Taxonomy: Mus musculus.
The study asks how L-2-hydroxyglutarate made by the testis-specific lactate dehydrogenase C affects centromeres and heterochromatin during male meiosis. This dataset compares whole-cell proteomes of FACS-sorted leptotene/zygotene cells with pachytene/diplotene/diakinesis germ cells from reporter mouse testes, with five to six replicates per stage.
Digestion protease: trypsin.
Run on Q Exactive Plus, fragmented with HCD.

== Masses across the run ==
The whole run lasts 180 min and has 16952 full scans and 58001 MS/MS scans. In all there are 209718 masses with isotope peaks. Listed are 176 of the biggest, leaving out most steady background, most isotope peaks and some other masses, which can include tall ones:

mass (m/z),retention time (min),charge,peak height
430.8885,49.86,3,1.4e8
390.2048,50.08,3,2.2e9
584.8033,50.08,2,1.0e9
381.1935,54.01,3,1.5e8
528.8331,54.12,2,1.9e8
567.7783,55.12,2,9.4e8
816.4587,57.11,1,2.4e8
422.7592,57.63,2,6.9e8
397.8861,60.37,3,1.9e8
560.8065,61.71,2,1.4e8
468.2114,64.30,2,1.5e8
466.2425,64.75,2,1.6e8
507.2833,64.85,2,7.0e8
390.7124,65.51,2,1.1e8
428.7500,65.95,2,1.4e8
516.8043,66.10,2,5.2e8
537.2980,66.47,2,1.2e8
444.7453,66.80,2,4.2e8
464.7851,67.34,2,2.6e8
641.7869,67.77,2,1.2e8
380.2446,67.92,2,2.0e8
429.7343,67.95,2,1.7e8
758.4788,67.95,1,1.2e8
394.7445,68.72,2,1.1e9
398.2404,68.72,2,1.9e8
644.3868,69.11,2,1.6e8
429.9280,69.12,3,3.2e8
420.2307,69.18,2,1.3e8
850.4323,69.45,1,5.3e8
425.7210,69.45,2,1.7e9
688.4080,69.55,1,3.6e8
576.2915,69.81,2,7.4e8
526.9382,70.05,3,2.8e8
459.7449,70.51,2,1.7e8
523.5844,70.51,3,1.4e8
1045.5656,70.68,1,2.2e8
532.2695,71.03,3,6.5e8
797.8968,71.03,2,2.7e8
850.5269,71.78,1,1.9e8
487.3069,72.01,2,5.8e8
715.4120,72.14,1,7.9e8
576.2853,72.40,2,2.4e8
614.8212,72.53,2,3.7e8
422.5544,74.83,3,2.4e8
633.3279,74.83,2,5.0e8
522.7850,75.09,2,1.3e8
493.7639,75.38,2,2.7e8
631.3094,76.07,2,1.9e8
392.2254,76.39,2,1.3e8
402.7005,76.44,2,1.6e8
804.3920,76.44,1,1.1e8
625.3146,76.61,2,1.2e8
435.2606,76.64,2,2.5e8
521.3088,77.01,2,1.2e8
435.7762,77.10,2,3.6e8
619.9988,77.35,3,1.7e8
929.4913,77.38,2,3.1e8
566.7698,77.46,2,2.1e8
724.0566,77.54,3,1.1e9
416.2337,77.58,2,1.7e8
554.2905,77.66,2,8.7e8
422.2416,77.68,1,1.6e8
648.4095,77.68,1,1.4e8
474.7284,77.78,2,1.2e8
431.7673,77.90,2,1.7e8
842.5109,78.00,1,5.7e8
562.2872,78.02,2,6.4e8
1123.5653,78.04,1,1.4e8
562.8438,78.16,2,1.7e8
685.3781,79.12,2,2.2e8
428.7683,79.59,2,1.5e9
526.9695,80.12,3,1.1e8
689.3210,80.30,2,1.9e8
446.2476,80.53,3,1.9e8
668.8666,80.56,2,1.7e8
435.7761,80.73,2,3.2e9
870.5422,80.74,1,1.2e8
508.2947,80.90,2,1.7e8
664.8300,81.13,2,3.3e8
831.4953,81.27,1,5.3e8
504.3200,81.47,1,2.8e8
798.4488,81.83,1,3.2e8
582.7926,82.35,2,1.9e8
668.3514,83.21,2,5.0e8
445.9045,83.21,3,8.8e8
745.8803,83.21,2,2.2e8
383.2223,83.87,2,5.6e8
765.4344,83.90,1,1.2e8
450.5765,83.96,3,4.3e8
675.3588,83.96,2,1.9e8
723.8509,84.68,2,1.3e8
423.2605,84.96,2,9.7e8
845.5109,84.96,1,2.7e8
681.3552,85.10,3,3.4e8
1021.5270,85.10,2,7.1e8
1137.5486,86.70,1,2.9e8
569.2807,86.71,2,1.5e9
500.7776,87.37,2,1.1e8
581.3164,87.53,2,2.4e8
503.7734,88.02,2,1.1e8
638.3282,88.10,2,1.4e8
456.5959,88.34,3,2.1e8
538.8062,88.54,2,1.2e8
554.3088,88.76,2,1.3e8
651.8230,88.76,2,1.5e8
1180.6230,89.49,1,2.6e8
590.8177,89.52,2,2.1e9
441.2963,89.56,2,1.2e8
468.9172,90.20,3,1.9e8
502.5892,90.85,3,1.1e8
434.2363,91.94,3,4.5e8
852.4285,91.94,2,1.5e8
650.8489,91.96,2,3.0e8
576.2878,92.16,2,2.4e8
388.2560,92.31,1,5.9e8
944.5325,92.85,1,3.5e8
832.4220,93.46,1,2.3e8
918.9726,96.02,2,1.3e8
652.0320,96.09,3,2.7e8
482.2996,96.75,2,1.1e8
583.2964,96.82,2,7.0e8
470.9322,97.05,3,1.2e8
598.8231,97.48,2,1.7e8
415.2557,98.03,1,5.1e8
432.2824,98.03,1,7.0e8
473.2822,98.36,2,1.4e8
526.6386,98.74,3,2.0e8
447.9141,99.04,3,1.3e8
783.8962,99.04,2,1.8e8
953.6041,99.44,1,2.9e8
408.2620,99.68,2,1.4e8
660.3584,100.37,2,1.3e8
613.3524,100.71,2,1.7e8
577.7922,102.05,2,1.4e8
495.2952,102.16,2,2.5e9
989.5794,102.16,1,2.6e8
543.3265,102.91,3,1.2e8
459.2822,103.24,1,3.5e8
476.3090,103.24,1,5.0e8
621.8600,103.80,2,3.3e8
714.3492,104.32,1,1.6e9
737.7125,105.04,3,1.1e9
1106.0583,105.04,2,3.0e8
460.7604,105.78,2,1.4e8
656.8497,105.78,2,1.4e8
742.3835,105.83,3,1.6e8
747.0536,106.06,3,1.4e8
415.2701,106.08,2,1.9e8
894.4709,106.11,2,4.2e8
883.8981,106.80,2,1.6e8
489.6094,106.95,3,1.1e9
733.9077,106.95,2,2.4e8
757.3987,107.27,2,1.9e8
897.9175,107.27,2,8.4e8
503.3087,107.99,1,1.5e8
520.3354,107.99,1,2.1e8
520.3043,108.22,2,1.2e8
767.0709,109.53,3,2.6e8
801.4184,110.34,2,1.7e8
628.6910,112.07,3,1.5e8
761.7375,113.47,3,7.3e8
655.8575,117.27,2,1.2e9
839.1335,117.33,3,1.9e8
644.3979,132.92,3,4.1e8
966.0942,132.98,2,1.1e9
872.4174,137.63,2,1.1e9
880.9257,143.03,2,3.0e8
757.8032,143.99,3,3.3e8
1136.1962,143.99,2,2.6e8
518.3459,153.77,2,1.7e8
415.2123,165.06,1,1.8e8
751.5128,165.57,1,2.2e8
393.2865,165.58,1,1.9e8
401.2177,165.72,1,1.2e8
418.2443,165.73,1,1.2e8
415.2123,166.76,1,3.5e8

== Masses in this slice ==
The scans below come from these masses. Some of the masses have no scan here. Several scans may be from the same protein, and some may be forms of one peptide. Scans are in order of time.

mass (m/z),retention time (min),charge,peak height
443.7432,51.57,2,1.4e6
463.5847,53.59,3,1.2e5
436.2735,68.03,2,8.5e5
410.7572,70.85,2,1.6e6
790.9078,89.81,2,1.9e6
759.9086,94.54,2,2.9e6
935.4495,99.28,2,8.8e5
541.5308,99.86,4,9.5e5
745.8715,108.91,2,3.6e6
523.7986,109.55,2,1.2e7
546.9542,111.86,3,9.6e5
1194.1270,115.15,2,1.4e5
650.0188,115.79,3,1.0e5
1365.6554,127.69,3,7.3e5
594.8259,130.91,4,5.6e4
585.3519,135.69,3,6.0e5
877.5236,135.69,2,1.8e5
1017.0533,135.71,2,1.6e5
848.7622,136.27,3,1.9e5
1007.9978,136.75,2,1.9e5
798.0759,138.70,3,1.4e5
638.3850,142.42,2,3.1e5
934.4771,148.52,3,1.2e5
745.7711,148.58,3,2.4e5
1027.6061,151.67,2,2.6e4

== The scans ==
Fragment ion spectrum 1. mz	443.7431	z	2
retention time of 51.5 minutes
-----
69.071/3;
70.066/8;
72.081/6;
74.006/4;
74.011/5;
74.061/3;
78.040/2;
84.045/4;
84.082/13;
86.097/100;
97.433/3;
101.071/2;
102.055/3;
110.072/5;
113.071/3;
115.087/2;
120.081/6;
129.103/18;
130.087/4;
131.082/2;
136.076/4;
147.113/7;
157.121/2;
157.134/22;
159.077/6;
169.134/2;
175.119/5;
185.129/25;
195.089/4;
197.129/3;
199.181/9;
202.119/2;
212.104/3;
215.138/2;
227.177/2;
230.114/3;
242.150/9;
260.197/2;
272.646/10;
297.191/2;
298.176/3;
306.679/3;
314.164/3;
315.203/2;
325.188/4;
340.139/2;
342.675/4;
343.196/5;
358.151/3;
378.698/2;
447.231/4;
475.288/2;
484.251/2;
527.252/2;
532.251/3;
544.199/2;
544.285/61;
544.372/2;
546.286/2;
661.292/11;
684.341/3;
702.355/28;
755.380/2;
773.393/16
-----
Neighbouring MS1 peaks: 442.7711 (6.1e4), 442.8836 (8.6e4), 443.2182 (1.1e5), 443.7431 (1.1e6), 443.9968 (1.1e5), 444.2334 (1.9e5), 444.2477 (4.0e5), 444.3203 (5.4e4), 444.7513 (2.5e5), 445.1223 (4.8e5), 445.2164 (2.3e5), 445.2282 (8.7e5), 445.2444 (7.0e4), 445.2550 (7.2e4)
Peptide matches:
* IAGTPGTGGR, 0.99
Identified fragments: imm. P at 70.066; imm. T at 74.061; imm. L/I at 86.097; int GT-CO at 131.082; a2 at 157.134; int GT at 159.077; y1 at 175.119; b2 at 185.129; int AGT-H2O at 212.104; int AGT at 230.114; b3 at 242.150; y6^2 at 272.646; y7-H2O^2 at 314.164; a4 at 315.203; b4-H2O at 325.188; y8-H2O^2 at 342.675; b4 at 343.196; y5 at 447.231; y6-NH3 at 527.252; y6 at 544.285; y8-H2O at 684.341; y8 at 702.355; y9-H2O at 755.380; y9 at 773.393

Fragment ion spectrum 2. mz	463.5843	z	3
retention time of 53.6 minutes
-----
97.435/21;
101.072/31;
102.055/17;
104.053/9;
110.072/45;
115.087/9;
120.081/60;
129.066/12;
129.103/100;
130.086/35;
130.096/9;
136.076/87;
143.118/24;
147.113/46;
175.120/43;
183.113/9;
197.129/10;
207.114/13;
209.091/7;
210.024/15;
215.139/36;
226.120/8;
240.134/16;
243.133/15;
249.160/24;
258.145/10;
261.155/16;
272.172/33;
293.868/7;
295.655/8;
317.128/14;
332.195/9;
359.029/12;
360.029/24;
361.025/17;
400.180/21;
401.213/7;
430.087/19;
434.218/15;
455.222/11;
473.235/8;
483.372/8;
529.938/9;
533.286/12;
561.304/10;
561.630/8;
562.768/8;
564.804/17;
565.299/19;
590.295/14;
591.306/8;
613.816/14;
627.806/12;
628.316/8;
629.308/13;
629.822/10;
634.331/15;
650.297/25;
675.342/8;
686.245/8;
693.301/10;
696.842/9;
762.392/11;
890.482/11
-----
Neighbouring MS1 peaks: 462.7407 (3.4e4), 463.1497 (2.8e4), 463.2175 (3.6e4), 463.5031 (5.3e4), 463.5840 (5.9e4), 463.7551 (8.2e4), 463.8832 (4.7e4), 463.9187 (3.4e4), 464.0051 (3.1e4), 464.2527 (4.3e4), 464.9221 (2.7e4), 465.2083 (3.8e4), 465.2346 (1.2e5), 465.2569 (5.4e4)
Peptide matches:
* LEQQKQTVQMR, 0.99
Identified fragments: imm. Q at 101.072; imm. E at 102.055; imm. M at 104.053; y1 at 175.120; a2 at 215.139; b2 at 243.133; y3 at 434.218; y4 at 533.286; y9-H2O^2 at 564.804; y9-NH3^2 at 565.299; y10-NH3^2 at 629.822; y5 at 634.331; y6 at 762.392; y7 at 890.482

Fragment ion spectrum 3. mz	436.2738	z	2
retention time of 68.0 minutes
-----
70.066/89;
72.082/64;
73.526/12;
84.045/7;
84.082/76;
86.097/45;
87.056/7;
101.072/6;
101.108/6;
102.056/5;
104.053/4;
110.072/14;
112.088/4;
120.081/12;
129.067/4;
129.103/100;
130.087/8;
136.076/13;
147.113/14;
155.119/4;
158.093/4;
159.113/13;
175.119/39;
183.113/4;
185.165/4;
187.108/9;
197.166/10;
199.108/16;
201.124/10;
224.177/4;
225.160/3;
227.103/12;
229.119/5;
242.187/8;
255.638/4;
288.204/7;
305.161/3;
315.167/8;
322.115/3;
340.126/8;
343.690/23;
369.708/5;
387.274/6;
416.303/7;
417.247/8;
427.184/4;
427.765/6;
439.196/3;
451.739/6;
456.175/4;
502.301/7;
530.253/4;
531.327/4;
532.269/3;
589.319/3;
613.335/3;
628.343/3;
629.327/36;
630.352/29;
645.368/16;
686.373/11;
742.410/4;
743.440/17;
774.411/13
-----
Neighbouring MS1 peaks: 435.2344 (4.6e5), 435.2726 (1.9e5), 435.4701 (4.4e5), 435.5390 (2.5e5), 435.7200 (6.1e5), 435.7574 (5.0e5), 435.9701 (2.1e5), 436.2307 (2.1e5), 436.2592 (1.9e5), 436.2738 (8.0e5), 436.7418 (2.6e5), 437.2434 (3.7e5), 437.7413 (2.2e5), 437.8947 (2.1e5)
Peptide matches:
* KLQDLVR, 0.90
Identified fragments: imm. V at 72.082; imm. Q-NH3 at 84.045; imm. K-NH3 at 84.082; imm. L/I at 86.097; imm. Q at 101.072; a1 at 101.108; imm. R-NH3 at 112.088; y1-NH3 at 158.093; y1 at 175.119; b2-H2O at 224.177; b2-NH3 at 225.160; b2 at 242.187; y3 at 387.274; precursor-NH3^2 at 427.765; y4 at 502.301; y5-NH3 at 613.335; y5 at 630.352; y6 at 743.440

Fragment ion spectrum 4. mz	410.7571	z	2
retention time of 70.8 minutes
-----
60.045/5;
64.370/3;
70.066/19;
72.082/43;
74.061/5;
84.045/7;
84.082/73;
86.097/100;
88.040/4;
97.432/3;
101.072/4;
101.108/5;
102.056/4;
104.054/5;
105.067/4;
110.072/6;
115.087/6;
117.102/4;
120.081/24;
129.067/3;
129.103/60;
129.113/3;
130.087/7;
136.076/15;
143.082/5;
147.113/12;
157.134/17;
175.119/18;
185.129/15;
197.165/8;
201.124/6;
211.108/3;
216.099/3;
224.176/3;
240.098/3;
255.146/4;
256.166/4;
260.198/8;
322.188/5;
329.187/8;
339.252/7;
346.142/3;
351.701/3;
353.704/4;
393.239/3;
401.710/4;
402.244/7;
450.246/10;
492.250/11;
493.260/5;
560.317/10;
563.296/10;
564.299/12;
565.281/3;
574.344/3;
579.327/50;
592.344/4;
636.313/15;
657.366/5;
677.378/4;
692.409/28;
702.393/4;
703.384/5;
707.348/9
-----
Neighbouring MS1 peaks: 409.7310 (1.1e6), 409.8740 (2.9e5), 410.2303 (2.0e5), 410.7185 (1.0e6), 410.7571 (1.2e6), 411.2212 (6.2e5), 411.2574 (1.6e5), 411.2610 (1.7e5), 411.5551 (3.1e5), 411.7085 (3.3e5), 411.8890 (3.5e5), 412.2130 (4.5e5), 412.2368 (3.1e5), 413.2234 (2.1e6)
Peptide matches:
* KLSGFLR, 0.90
Identified fragments: imm. S at 60.045; imm. K-NH3 at 84.082; imm. L/I at 86.097; a1 at 101.108; imm. F at 120.081; imm. R at 129.113; y1 at 175.119; b2-H2O at 224.176; precursor-NH3^2 at 402.244; y5 at 579.327; y6 at 692.409

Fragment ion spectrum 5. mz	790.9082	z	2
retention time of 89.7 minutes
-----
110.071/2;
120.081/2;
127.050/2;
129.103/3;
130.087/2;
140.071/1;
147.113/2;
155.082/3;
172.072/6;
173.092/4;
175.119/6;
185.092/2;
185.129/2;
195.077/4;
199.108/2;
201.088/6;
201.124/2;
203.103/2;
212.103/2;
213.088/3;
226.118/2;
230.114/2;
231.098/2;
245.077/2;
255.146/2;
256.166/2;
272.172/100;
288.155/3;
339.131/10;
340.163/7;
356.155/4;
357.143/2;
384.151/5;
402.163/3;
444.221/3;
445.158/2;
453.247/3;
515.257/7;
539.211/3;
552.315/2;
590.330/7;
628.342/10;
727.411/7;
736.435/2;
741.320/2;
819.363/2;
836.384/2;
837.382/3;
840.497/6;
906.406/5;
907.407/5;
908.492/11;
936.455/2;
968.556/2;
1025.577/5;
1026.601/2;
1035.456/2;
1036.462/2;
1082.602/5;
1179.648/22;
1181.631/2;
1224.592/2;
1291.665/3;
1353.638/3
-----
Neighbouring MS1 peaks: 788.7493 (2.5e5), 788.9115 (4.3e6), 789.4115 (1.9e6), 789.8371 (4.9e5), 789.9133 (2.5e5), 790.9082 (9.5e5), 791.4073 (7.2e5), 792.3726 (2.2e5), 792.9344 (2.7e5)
Peptide matches:
* ETGNPGGQLVLAGDPR, 0.99
Identified fragments: int PG at 155.082; int GN at 172.072; y1 at 175.119; int LA at 185.129; a2 at 203.103; int NP at 212.103; b2-H2O at 213.088; b2 at 231.098; y2-NH3 at 255.146; y2 at 272.172; int PGGQ at 340.163; b4-H2O at 384.151; b4 at 402.163; y4 at 444.221; int PGGQL at 453.247; y5 at 515.257; b6-NH3 at 539.211; int PGGQLV at 552.315; y12^2 at 590.330; y6 at 628.342; y7 at 727.411; b8 at 741.320; b9-NH3 at 837.382; y8 at 840.497; y9 at 968.556; y10 at 1025.577; y11 at 1082.602; y12 at 1179.648

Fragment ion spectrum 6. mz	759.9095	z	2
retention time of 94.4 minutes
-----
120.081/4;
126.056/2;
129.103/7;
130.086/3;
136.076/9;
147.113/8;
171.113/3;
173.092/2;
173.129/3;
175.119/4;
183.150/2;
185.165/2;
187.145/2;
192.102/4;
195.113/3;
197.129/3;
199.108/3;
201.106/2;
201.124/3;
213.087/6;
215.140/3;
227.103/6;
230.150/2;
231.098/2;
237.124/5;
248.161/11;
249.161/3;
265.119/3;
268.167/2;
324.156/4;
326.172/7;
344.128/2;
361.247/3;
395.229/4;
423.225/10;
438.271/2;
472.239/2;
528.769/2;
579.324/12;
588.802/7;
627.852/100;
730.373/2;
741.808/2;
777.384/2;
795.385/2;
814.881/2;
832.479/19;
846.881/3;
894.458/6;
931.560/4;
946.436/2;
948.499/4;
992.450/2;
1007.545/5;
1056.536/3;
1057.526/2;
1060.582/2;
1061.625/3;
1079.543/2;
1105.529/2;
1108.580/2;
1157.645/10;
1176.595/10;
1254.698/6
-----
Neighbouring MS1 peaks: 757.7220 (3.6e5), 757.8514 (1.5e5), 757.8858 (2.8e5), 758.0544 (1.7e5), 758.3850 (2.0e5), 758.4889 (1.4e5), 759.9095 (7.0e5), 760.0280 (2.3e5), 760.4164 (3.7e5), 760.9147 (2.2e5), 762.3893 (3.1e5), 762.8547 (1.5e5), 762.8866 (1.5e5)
Peptide matches:
* YTPPEVPSTSVITK, 0.99
Identified fragments: y1-H2O at 129.103; y1-NH3 at 130.086; imm. Y at 136.076; y1 at 147.113; int TP-CO at 171.113; int IT-CO at 187.145; int PP at 195.113; int VP at 197.129; int TP at 199.108; int IT at 215.140; int PE at 227.103; y2-H2O at 230.150; a2 at 237.124; y2 at 248.161; b2 at 265.119; int PPE at 324.156; int PEV at 326.172; y3 at 361.247; int PPEV at 423.225; int PSTSV at 472.239; y11^2 at 579.324; y12^2 at 627.852; y8 at 832.479; y10 at 1060.582; y11 at 1157.645; y12 at 1254.698

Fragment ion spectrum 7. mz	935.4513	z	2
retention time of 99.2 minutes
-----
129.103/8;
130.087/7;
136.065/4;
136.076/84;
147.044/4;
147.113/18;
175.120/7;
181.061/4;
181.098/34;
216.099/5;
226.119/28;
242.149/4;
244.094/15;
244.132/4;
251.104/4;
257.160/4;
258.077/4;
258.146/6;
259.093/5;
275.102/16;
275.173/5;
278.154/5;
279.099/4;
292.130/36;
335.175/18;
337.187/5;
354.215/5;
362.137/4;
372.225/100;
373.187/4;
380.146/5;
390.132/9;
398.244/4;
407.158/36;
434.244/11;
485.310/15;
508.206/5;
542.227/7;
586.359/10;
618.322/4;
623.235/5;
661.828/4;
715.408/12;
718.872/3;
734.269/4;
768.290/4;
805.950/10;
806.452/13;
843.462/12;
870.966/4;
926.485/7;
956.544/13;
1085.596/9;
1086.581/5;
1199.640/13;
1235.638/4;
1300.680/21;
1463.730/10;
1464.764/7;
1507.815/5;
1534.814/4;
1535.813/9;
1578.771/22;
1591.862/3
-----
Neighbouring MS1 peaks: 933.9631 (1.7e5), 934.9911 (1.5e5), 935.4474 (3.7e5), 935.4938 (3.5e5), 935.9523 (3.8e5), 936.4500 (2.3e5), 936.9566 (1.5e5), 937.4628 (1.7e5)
Peptide matches:
* YQDYTNELQETLPQK, 0.99
Identified fragments: y1-H2O at 129.103; y1-NH3 at 130.087; imm. Y at 136.076; y1 at 147.113; int TN at 216.099; int PQ at 226.119; int LQ at 242.149; int QD at 244.094; int DY-CO at 251.104; y2-H2O at 257.160; y2-NH3 at 258.146; b2-NH3 at 275.102; y2 at 275.173; int DY at 279.099; b2 at 292.130; y3-H2O at 354.215; int DYT-H2O at 362.137; y3 at 372.225; int DYT at 380.146; b3-NH3 at 390.132; b3 at 407.158; y4 at 485.310; int QDYT at 508.206; y5 at 586.359; y6 at 715.408; b6-NH3 at 768.290; y7 at 843.462; y8 at 956.544; y9 at 1085.596; y10 at 1199.640; y11 at 1300.680; y12 at 1463.730; y13 at 1578.771

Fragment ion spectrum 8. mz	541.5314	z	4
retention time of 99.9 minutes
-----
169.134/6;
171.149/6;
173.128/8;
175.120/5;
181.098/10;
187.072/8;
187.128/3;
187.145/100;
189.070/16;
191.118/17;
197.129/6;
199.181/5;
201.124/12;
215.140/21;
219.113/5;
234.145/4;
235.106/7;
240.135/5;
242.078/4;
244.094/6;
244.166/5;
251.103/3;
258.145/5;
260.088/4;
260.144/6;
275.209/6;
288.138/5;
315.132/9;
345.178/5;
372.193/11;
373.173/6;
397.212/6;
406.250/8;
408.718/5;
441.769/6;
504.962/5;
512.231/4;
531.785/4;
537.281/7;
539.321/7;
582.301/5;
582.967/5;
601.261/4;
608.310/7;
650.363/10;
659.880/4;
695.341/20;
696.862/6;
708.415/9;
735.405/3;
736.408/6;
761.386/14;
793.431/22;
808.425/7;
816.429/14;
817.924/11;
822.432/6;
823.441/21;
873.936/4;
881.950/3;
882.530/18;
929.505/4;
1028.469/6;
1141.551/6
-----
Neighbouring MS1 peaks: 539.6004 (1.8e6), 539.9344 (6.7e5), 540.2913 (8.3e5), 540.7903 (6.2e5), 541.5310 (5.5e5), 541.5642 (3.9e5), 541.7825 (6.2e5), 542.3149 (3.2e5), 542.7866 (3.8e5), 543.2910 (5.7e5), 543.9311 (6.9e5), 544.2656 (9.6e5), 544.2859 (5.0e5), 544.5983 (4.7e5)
Peptide matches:
* TLADQLEGREELLSSDMKK, 0.99
Identified fragments: a2 at 187.145; b2-H2O at 197.129; b2 at 215.140; y2 at 275.209; int ADQ at 315.132; y3 at 406.250; b5-NH3 at 512.231; precursor-NH3^4 at 537.281; y5 at 608.310; y6 at 695.341; y12^2 at 696.862; y13^2 at 761.386; y7 at 808.425; y14^2 at 817.924; y15^2 at 881.950

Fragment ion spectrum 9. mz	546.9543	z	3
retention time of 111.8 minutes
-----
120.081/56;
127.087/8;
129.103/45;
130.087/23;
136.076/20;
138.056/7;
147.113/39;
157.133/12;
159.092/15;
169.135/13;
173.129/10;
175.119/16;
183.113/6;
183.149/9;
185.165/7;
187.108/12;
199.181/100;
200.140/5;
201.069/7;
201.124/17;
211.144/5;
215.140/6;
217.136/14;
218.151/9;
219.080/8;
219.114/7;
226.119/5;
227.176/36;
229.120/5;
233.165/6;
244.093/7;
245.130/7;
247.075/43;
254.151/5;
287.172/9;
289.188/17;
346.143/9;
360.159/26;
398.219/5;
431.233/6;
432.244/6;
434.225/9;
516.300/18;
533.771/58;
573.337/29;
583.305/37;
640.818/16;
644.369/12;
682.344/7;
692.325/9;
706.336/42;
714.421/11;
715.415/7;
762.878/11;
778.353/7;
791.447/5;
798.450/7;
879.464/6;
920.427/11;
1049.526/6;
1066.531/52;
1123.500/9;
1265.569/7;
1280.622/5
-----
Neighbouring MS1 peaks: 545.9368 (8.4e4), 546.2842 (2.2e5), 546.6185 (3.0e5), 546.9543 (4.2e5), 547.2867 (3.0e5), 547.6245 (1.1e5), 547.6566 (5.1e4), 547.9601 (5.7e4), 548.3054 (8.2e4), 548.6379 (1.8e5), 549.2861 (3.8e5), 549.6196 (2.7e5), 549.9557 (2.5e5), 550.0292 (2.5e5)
Peptide matches:
* ILMDVPFDRFDAAK as its M+1 isotope, 0.99
Identified fragments: imm. F at 120.081; y1-H2O at 129.103; y1-NH3 at 130.087; y1 at 147.113; a2 at 199.181; y2-H2O at 200.140; y2-NH3 at 201.124; int LM-CO at 217.136; y2 at 218.151; int MD-CO at 219.080; b2 at 227.176; int LM at 245.130; int MD at 247.075; y3 at 289.188; int MDV at 346.143; int LMD at 360.159; y9^2 at 533.771; y10^2 at 583.305; y11^2 at 640.818; y12^2 at 706.336; y13^2 at 762.878; int PFDRFD at 778.353; y9 at 1066.531; y11 at 1280.622

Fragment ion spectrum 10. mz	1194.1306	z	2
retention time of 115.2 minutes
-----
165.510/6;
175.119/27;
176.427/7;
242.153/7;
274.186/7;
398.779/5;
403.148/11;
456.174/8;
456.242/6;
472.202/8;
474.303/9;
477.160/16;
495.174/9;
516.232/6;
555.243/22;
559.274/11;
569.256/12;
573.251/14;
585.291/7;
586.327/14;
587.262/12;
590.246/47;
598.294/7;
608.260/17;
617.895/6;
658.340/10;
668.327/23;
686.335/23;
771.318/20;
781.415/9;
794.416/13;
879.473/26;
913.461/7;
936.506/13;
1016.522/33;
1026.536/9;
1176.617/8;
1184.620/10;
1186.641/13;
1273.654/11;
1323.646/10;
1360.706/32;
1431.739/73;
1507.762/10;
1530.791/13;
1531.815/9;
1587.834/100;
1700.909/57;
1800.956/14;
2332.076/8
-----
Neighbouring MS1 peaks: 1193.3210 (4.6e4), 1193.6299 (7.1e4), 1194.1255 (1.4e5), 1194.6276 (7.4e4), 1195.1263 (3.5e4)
Peptide matches:
* ITEGDAVIGVASSGLHSNGFSLVR as its M+1 isotope, 0.99
Identified fragments: y1 at 175.119; y2 at 274.186; int TEGD at 403.148; y4 at 474.303; b5 at 516.232; a6 at 559.274; b6-H2O at 569.256; b6 at 587.262; a7 at 658.340; b7-H2O at 668.327; b7 at 686.335; b8-H2O at 781.415; y16^2 at 794.416; y8 at 879.473; y9 at 1016.522; b11 at 1026.536; precursor-H2O^2 at 1184.620; y11 at 1186.641; y12 at 1273.654; y13 at 1360.706; y14 at 1431.739; b16 at 1507.762; y15 at 1530.791; y16 at 1587.834; y17 at 1700.909

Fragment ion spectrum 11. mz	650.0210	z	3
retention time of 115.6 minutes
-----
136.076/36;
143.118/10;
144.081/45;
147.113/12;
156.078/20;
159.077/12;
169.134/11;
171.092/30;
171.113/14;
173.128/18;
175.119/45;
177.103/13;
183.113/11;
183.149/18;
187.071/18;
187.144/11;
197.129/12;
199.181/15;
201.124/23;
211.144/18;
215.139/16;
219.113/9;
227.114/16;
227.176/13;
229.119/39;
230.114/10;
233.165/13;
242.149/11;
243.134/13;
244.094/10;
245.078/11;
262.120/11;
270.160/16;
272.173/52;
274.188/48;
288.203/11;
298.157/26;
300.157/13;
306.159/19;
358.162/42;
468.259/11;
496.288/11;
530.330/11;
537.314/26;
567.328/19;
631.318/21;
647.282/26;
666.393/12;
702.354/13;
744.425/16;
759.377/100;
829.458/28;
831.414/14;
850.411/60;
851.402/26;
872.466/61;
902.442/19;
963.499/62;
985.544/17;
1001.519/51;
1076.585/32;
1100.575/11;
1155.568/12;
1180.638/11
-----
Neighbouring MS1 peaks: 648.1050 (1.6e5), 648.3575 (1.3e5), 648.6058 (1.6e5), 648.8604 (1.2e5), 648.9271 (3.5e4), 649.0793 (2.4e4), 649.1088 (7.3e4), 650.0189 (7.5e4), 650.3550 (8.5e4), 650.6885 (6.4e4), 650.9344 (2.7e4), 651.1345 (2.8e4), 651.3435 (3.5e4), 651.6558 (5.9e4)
Peptide matches:
* IPPPAMNEIILGANQDVR, 0.99
Identified fragments: y1 at 175.119; a2 at 183.149; b2 at 211.144; int LGA at 242.149; y2 at 274.188; y5 at 631.318; y6 at 702.354; y7 at 759.377; b8 at 850.411; y8 at 872.466; b9 at 963.499; y9 at 985.544; b10 at 1076.585

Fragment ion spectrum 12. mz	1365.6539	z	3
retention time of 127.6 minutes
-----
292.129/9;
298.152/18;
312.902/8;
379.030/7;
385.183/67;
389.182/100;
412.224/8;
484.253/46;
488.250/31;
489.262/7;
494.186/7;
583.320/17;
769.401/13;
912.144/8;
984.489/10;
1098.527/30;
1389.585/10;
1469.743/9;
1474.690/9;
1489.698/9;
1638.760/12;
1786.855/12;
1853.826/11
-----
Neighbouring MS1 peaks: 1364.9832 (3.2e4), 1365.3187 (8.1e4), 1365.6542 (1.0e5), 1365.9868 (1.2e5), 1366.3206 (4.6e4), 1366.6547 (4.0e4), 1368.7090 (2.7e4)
Peptide matches: no confident match

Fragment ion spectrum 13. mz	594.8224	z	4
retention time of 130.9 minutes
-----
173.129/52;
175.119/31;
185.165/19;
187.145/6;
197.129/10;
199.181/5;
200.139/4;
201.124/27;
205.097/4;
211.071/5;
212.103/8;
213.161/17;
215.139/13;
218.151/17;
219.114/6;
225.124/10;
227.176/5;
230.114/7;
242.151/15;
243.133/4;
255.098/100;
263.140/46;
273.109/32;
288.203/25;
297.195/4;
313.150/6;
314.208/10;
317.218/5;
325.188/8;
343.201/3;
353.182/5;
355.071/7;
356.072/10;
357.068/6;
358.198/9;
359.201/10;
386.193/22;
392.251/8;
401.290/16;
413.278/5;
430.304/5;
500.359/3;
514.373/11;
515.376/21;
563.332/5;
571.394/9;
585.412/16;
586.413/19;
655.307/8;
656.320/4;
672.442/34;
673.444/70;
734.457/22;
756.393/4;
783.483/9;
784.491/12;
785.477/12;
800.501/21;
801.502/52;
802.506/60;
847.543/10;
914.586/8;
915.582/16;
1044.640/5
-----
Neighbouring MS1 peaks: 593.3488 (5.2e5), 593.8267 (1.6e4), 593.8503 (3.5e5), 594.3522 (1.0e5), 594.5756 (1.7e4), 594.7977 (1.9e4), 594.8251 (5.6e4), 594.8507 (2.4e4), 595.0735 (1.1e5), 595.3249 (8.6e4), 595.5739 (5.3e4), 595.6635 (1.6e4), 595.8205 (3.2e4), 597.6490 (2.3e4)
Peptide matches: no peptide assigned
A peptide near this m/z would explain some peaks: GATLLYALLVR, 2+, precursor 595.37. Ions: y1 at 175.119; b3 at 230.114; y4 at 500.359; y5 at 571.394; y6 at 734.457; y7 at 847.543

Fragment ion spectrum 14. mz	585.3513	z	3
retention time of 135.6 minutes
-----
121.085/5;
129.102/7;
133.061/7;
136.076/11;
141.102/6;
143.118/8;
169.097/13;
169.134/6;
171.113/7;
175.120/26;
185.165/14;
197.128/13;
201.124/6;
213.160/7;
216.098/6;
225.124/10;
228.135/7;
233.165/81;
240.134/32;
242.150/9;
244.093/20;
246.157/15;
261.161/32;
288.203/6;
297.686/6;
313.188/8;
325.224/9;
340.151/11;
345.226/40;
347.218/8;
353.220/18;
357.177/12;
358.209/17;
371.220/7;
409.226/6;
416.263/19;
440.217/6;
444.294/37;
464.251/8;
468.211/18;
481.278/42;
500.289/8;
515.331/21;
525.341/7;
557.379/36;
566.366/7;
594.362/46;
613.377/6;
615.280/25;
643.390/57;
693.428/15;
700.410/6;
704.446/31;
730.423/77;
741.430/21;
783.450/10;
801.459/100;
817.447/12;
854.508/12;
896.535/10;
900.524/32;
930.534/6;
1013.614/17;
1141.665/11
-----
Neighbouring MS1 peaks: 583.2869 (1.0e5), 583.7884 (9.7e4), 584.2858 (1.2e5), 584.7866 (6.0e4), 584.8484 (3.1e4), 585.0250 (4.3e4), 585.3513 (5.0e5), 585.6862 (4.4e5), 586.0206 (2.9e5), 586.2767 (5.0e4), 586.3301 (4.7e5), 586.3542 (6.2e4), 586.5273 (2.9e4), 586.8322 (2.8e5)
Peptide matches:
* IFPAALQLVASGAVQLR, 0.99
Identified fragments: int PA-CO at 141.102; int VA-CO at 143.118; int PA at 169.097; int VA at 171.113; y1 at 175.120; int LV-CO at 185.165; int LV at 213.160; int ASG at 216.098; int VQ at 228.135; a2 at 233.165; int PAA at 240.134; int LQ at 242.150; b2 at 261.161; y2 at 288.203; int ALQ at 313.188; int PAAL at 353.220; b3 at 358.209; y3 at 416.263; int PAALQ at 481.278; b5 at 500.289; y4 at 515.331; int PAALQL at 594.362; b6 at 613.377; y6 at 643.390; y7 at 730.423; b7 at 741.430; y8-H2O at 783.450; y8 at 801.459; b8 at 854.508; y9 at 900.524; y10 at 1013.614; y11 at 1141.665

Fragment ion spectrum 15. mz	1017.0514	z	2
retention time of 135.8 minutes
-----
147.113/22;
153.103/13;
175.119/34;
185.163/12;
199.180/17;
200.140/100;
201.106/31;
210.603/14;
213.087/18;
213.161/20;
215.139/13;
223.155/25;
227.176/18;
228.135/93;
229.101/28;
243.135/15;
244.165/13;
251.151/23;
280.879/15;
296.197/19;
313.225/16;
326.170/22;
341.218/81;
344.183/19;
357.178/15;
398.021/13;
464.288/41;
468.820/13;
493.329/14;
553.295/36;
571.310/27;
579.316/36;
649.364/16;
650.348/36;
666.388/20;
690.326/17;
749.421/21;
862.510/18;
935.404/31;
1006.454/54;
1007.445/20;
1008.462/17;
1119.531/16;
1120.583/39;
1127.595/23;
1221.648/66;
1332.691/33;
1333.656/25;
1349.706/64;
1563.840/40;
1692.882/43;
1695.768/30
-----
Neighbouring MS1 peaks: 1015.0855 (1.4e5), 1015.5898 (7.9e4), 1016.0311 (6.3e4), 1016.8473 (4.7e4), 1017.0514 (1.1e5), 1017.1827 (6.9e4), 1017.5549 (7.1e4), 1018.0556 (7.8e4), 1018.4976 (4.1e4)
Peptide matches:
* NLIETIQTNGSLVAN(deam)GFLK, 0.99
Identified fragments: y1 at 147.113; int LV-CO at 185.163; int LI-CO at 199.180; a2 at 200.140; int LV at 213.161; int TI at 215.139; int LI at 227.176; b2 at 228.135; int IE at 243.135; a3 at 313.225; int IET-H2O at 326.170; b3 at 341.218; int IET at 344.183; y4 at 464.288; b5-H2O at 553.295; b5 at 571.310; y5 at 579.316; y6 at 650.348; b6-H2O at 666.388; y7 at 749.421; y8 at 862.510; y12 at 1221.648; y13-NH3 at 1332.691; y13 at 1349.706; y15 at 1563.840; y16 at 1692.882

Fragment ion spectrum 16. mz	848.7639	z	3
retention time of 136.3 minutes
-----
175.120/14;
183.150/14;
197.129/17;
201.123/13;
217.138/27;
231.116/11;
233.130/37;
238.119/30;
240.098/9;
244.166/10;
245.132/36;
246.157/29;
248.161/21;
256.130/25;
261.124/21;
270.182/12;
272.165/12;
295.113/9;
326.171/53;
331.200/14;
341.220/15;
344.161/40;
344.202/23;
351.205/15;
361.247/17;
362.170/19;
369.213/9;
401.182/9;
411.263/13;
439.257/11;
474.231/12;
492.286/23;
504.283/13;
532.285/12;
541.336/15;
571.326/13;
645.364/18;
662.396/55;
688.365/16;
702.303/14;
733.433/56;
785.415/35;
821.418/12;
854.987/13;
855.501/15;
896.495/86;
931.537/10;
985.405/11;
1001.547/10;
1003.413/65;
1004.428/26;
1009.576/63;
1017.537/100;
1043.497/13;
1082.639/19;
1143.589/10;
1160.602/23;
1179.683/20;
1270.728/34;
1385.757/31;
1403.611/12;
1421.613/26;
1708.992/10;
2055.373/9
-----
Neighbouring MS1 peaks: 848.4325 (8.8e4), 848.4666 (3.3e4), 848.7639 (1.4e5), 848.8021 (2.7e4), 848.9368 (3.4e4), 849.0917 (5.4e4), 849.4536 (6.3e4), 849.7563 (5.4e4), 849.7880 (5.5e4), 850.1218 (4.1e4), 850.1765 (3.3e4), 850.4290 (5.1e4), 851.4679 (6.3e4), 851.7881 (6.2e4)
Peptide matches:
* AVDGM(ox)QQEGAPYTGILYAGIMLTK as its M+1 isotope, 0.90
Identified fragments: y2 at 248.161; int PYT-H2O at 344.161; y3 at 361.247; int PYT at 362.170; y4 at 492.286; y6-NH3 at 645.364; y6 at 662.396; y7 at 733.433; y8 at 896.495; b10-H2O at 985.405; b10 at 1003.413; y9 at 1009.576; y11 at 1179.683; b14-H2O at 1403.611; b14 at 1421.613

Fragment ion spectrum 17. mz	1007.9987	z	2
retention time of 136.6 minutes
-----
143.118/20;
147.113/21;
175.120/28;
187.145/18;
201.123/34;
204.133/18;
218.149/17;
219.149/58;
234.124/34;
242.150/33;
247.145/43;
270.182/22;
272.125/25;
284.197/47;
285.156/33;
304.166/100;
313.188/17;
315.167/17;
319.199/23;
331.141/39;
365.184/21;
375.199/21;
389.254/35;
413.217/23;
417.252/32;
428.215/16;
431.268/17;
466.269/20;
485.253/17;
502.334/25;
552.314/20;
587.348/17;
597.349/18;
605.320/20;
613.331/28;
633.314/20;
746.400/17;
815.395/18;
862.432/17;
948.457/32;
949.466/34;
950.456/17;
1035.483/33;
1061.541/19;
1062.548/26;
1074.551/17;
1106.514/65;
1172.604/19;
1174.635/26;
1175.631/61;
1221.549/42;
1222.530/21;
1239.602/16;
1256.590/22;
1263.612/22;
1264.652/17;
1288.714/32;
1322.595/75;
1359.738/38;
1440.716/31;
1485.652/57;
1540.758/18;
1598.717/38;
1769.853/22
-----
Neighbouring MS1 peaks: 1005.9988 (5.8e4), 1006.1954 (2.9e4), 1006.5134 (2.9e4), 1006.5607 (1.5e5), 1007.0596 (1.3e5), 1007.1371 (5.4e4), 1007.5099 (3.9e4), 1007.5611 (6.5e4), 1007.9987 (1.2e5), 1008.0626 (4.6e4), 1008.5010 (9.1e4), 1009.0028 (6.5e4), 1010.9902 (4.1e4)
Peptide matches:
* FVGLLYTDAGYSDFFTAK, 0.99
Identified fragments: y1 at 147.113; y2-NH3 at 201.123; y2 at 218.149; a2 at 219.149; b2 at 247.145; int VGL at 270.182; int GLL at 284.197; b3 at 304.166; y3 at 319.199; a4 at 389.254; b4 at 417.252; y4 at 466.269; y5 at 613.331; y7 at 815.395; y9 at 1035.483; y10 at 1106.514; y11 at 1221.549; y12 at 1322.595; y13 at 1485.652; y14 at 1598.717

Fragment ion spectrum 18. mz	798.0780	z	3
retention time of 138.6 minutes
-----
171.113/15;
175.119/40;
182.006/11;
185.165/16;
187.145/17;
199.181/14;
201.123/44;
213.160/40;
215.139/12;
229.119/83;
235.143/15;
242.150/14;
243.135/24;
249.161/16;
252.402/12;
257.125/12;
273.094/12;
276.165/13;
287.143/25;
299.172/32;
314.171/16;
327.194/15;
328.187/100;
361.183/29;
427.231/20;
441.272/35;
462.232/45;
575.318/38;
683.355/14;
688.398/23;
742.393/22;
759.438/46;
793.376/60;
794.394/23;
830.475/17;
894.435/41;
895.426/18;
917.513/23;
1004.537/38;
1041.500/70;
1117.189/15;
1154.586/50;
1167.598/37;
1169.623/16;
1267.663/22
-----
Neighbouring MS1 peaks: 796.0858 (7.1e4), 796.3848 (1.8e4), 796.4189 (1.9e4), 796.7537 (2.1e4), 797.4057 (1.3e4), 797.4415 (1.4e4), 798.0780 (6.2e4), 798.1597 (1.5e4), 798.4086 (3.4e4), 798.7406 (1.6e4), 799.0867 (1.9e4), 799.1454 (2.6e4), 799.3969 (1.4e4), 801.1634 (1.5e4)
Peptide matches:
* (ac)-MLGQQQQQQLYSSAALLTGER, 0.90
Identified fragments: y1 at 175.119; b2 at 287.143; int LGQ at 299.172; y3 at 361.183; int LGQQ at 427.231; y4 at 462.232; y5 at 575.318; y6 at 688.398; y7 at 759.438; y8 at 830.475; y9 at 917.513; y10 at 1004.537; y11 at 1167.598

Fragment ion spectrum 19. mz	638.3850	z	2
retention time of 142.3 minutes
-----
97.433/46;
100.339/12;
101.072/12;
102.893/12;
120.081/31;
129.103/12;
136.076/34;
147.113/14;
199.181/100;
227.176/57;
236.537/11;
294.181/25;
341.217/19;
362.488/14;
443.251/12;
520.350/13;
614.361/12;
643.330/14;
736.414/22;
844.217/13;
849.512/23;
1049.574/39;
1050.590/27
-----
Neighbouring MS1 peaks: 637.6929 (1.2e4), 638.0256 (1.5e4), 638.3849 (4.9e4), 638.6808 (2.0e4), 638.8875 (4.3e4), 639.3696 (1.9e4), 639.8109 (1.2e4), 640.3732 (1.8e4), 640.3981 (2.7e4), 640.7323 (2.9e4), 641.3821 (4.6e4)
Peptide matches:
* LLAEITDLLFK, 0.99
Identified fragments: imm. F at 120.081; y1-H2O at 129.103; y1 at 147.113; a2 at 199.181; b2 at 227.176; y2 at 294.181; int ITDL at 443.251; y4 at 520.350; y6 at 736.414; y7 at 849.512; y9 at 1049.574

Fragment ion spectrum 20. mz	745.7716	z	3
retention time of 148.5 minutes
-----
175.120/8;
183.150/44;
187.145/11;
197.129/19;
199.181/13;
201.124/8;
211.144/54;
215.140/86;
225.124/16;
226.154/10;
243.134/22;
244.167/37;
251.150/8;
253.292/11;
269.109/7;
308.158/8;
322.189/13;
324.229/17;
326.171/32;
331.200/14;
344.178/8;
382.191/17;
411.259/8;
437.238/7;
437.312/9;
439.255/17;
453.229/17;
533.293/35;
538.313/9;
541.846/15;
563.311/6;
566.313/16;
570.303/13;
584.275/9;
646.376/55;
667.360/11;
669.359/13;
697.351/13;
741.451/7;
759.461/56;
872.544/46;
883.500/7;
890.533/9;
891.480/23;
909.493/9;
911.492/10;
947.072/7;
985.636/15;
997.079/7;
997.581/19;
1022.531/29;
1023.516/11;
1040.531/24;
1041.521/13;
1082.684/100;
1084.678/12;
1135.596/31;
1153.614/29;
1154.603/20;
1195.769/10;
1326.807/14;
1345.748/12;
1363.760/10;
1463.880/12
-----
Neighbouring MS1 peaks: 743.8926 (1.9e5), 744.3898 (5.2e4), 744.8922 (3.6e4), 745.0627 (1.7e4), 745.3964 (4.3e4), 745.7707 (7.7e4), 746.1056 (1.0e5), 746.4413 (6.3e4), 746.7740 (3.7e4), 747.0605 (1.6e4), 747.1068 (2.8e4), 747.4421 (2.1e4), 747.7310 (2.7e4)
Peptide matches:
* ELTLMALHMIPLILLTTSPK, 0.99
Identified fragments: int IP-CO at 183.150; int IP at 211.144; a2 at 215.140; b2-H2O at 225.124; y2-H2O at 226.154; b2 at 243.134; y2 at 244.167; int LH at 251.150; int HM at 269.109; int ALH at 322.189; int IPL at 324.229; b3-H2O at 326.171; y3 at 331.200; b3 at 344.178; int LHM at 382.191; int IPLI at 437.312; b4-H2O at 439.255; int MALH at 453.229; y5 at 533.293; y10^2 at 541.846; b5-H2O at 570.303; y6 at 646.376; y7-H2O at 741.451; y7 at 759.461; y8 at 872.544; b8-H2O at 891.480; b8 at 909.493; y9 at 985.636; y18^2 at 997.079; b9-H2O at 1022.531; b9 at 1040.531; y10 at 1082.684; b10-H2O at 1135.596; b10 at 1153.614; y11 at 1195.769; y12 at 1326.807; b12-H2O at 1345.748; b12 at 1363.760; y13 at 1463.880

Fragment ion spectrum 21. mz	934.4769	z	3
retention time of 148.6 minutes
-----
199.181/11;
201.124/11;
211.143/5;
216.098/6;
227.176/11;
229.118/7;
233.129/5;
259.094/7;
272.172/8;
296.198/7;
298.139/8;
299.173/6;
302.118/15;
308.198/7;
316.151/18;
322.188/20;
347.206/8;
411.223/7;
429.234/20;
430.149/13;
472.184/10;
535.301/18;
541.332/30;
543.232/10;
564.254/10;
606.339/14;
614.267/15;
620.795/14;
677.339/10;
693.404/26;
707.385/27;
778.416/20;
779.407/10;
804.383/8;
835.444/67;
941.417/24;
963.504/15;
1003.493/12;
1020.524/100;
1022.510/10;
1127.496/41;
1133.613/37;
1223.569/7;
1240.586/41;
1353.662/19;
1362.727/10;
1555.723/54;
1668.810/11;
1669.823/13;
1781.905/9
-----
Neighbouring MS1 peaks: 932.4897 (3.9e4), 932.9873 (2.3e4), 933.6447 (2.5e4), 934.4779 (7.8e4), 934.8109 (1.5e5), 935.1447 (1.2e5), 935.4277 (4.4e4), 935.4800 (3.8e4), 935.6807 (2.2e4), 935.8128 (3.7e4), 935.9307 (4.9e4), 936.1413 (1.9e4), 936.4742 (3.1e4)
Peptide matches:
* (ac)-MQSTSNHLWLLSDILGQGATANVFR, 0.99
Identified fragments: int LL-CO at 199.181; int LS at 201.124; int QS at 216.098; int LL at 227.176; int DI at 229.118; int LSD-H2O at 298.139; int LGQ at 299.173; b2 at 302.118; int LSD at 316.151; y2 at 322.188; int LLSD at 429.234; b4-H2O at 472.184; y4 at 535.301; b9^2 at 564.254; y5 at 606.339; b10^2 at 620.795; b11^2 at 677.339; y6 at 707.385; y7 at 778.416; y8 at 835.444; b8 at 941.417; y9 at 963.504; y10-NH3 at 1003.493; y10 at 1020.524; b9 at 1127.496; y11 at 1133.613; b10 at 1240.586; b11 at 1353.662; b13 at 1555.723; b14 at 1668.810; b14 iso1 at 1669.823; b15 at 1781.905

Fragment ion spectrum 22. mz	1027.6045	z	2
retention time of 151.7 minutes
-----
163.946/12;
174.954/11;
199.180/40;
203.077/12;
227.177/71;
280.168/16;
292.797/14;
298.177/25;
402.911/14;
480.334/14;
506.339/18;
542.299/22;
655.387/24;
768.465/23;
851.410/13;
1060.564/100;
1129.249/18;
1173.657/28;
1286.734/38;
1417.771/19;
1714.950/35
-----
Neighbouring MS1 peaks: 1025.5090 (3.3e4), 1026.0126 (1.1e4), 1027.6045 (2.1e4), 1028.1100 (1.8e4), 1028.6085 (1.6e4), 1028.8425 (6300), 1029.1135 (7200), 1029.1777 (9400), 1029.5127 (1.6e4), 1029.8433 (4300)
Peptide matches:
* IILPSLMLLPLTW(diox)LSSPK, 0.35
* something else, 0.65
Identified fragments: a2 at 199.180; b2 at 227.177; int LPS-H2O at 280.168; int LPS at 298.177; b5-H2O at 506.339; int PSLML at 542.299; int PSLMLL at 655.387; b7 at 768.465; y9 at 1060.564; y10 at 1173.657; y11 at 1286.734; y12 at 1417.771; y15 at 1714.950

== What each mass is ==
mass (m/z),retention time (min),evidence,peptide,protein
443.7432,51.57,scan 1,IAGTPGTGGR,Taf12
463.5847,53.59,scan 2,LEQQKQTVQMR,Hgs
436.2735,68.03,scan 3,KLQDLVR,Taf12 (or a close relative)
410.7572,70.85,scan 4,KLSGFLR,Riox2
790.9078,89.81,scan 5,ETGNPGGQLVLAGDPR,Mov10
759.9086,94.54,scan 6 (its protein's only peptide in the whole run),YTPPEVPSTSVITK,Usp7 (or a close relative) (rests on one peptide)
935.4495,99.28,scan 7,YQDYTNELQETLPQK,Tbk1
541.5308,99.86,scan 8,TLADQLEGREELLSSDMKK,Riox2
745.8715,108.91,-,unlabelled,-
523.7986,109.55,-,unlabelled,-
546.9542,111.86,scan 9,ILMDVPFDRFDAAK as its M+1 isotope,Zyg11a
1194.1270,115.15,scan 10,ITEGDAVIGVASSGLHSNGFSLVR as its M+1 isotope,Gart
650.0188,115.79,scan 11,IPPPAMNEIILGANQDVR,Rfc1
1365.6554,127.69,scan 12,unlabelled,-
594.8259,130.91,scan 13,unlabelled,-
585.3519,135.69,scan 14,IFPAALQLVASGAVQLR,Gart
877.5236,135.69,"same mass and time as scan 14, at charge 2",IFPAALQLVASGAVQLR,Gart
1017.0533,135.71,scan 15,NLIETIQTNGSLVAN(deam)GFLK,Gart
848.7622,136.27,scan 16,AVDGM(ox)QQEGAPYTGILYAGIMLTK as its M+1 isotope,Gart
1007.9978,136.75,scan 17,FVGLLYTDAGYSDFFTAK,Zyg11a
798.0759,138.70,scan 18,(ac)-MLGQQQQQQLYSSAALLTGER,Ing2
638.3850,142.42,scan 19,LLAEITDLLFK,Zyg11a
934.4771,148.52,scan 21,(ac)-MQSTSNHLWLLSDILGQGATANVFR,Tbk1
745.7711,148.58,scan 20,ELTLMALHMIPLILLTTSPK,Mtnd4
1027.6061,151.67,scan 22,IILPSLMLLPLTW(diox)LSSPK (only a guess),"Mtnd4, if the peptide is right"

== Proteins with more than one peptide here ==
- Scans 1 and 3: 2 peptides of Transcription initiation factor TFIID subunit 12 (Taf12, Q8VE65). These scans cover residues 40-49 and 62-68 of its 161 residues. 1 of the peptides could also come from a close relative.
- Scans 4 and 8: 2 peptides of Ribosomal oxygenase 2 (Riox2, Q8CD15). These scans cover residues 307-332 of its 465 residues.
- Scans 7 and 21: 2 peptides of Serine/threonine-protein kinase TBK1 (Tbk1, Q9WUN2). These scans cover residues 1-25 and 647-661 of its 729 residues.
- Scans 9, 17 and 19: 3 peptides of Protein zyg-11 homolog A (Zyg11a, A2BFL2). These scans cover residues 234-251, 341-351 and 375-388 of its 627 residues.
- Scans 10, 14, 15 and 16: 4 peptides of Trifunctional purine biosynthetic protein adenosine-3 (Gart, Q64737). These scans cover residues 258-281, 605-628, 780-798 and 983-999 of its 1010 residues.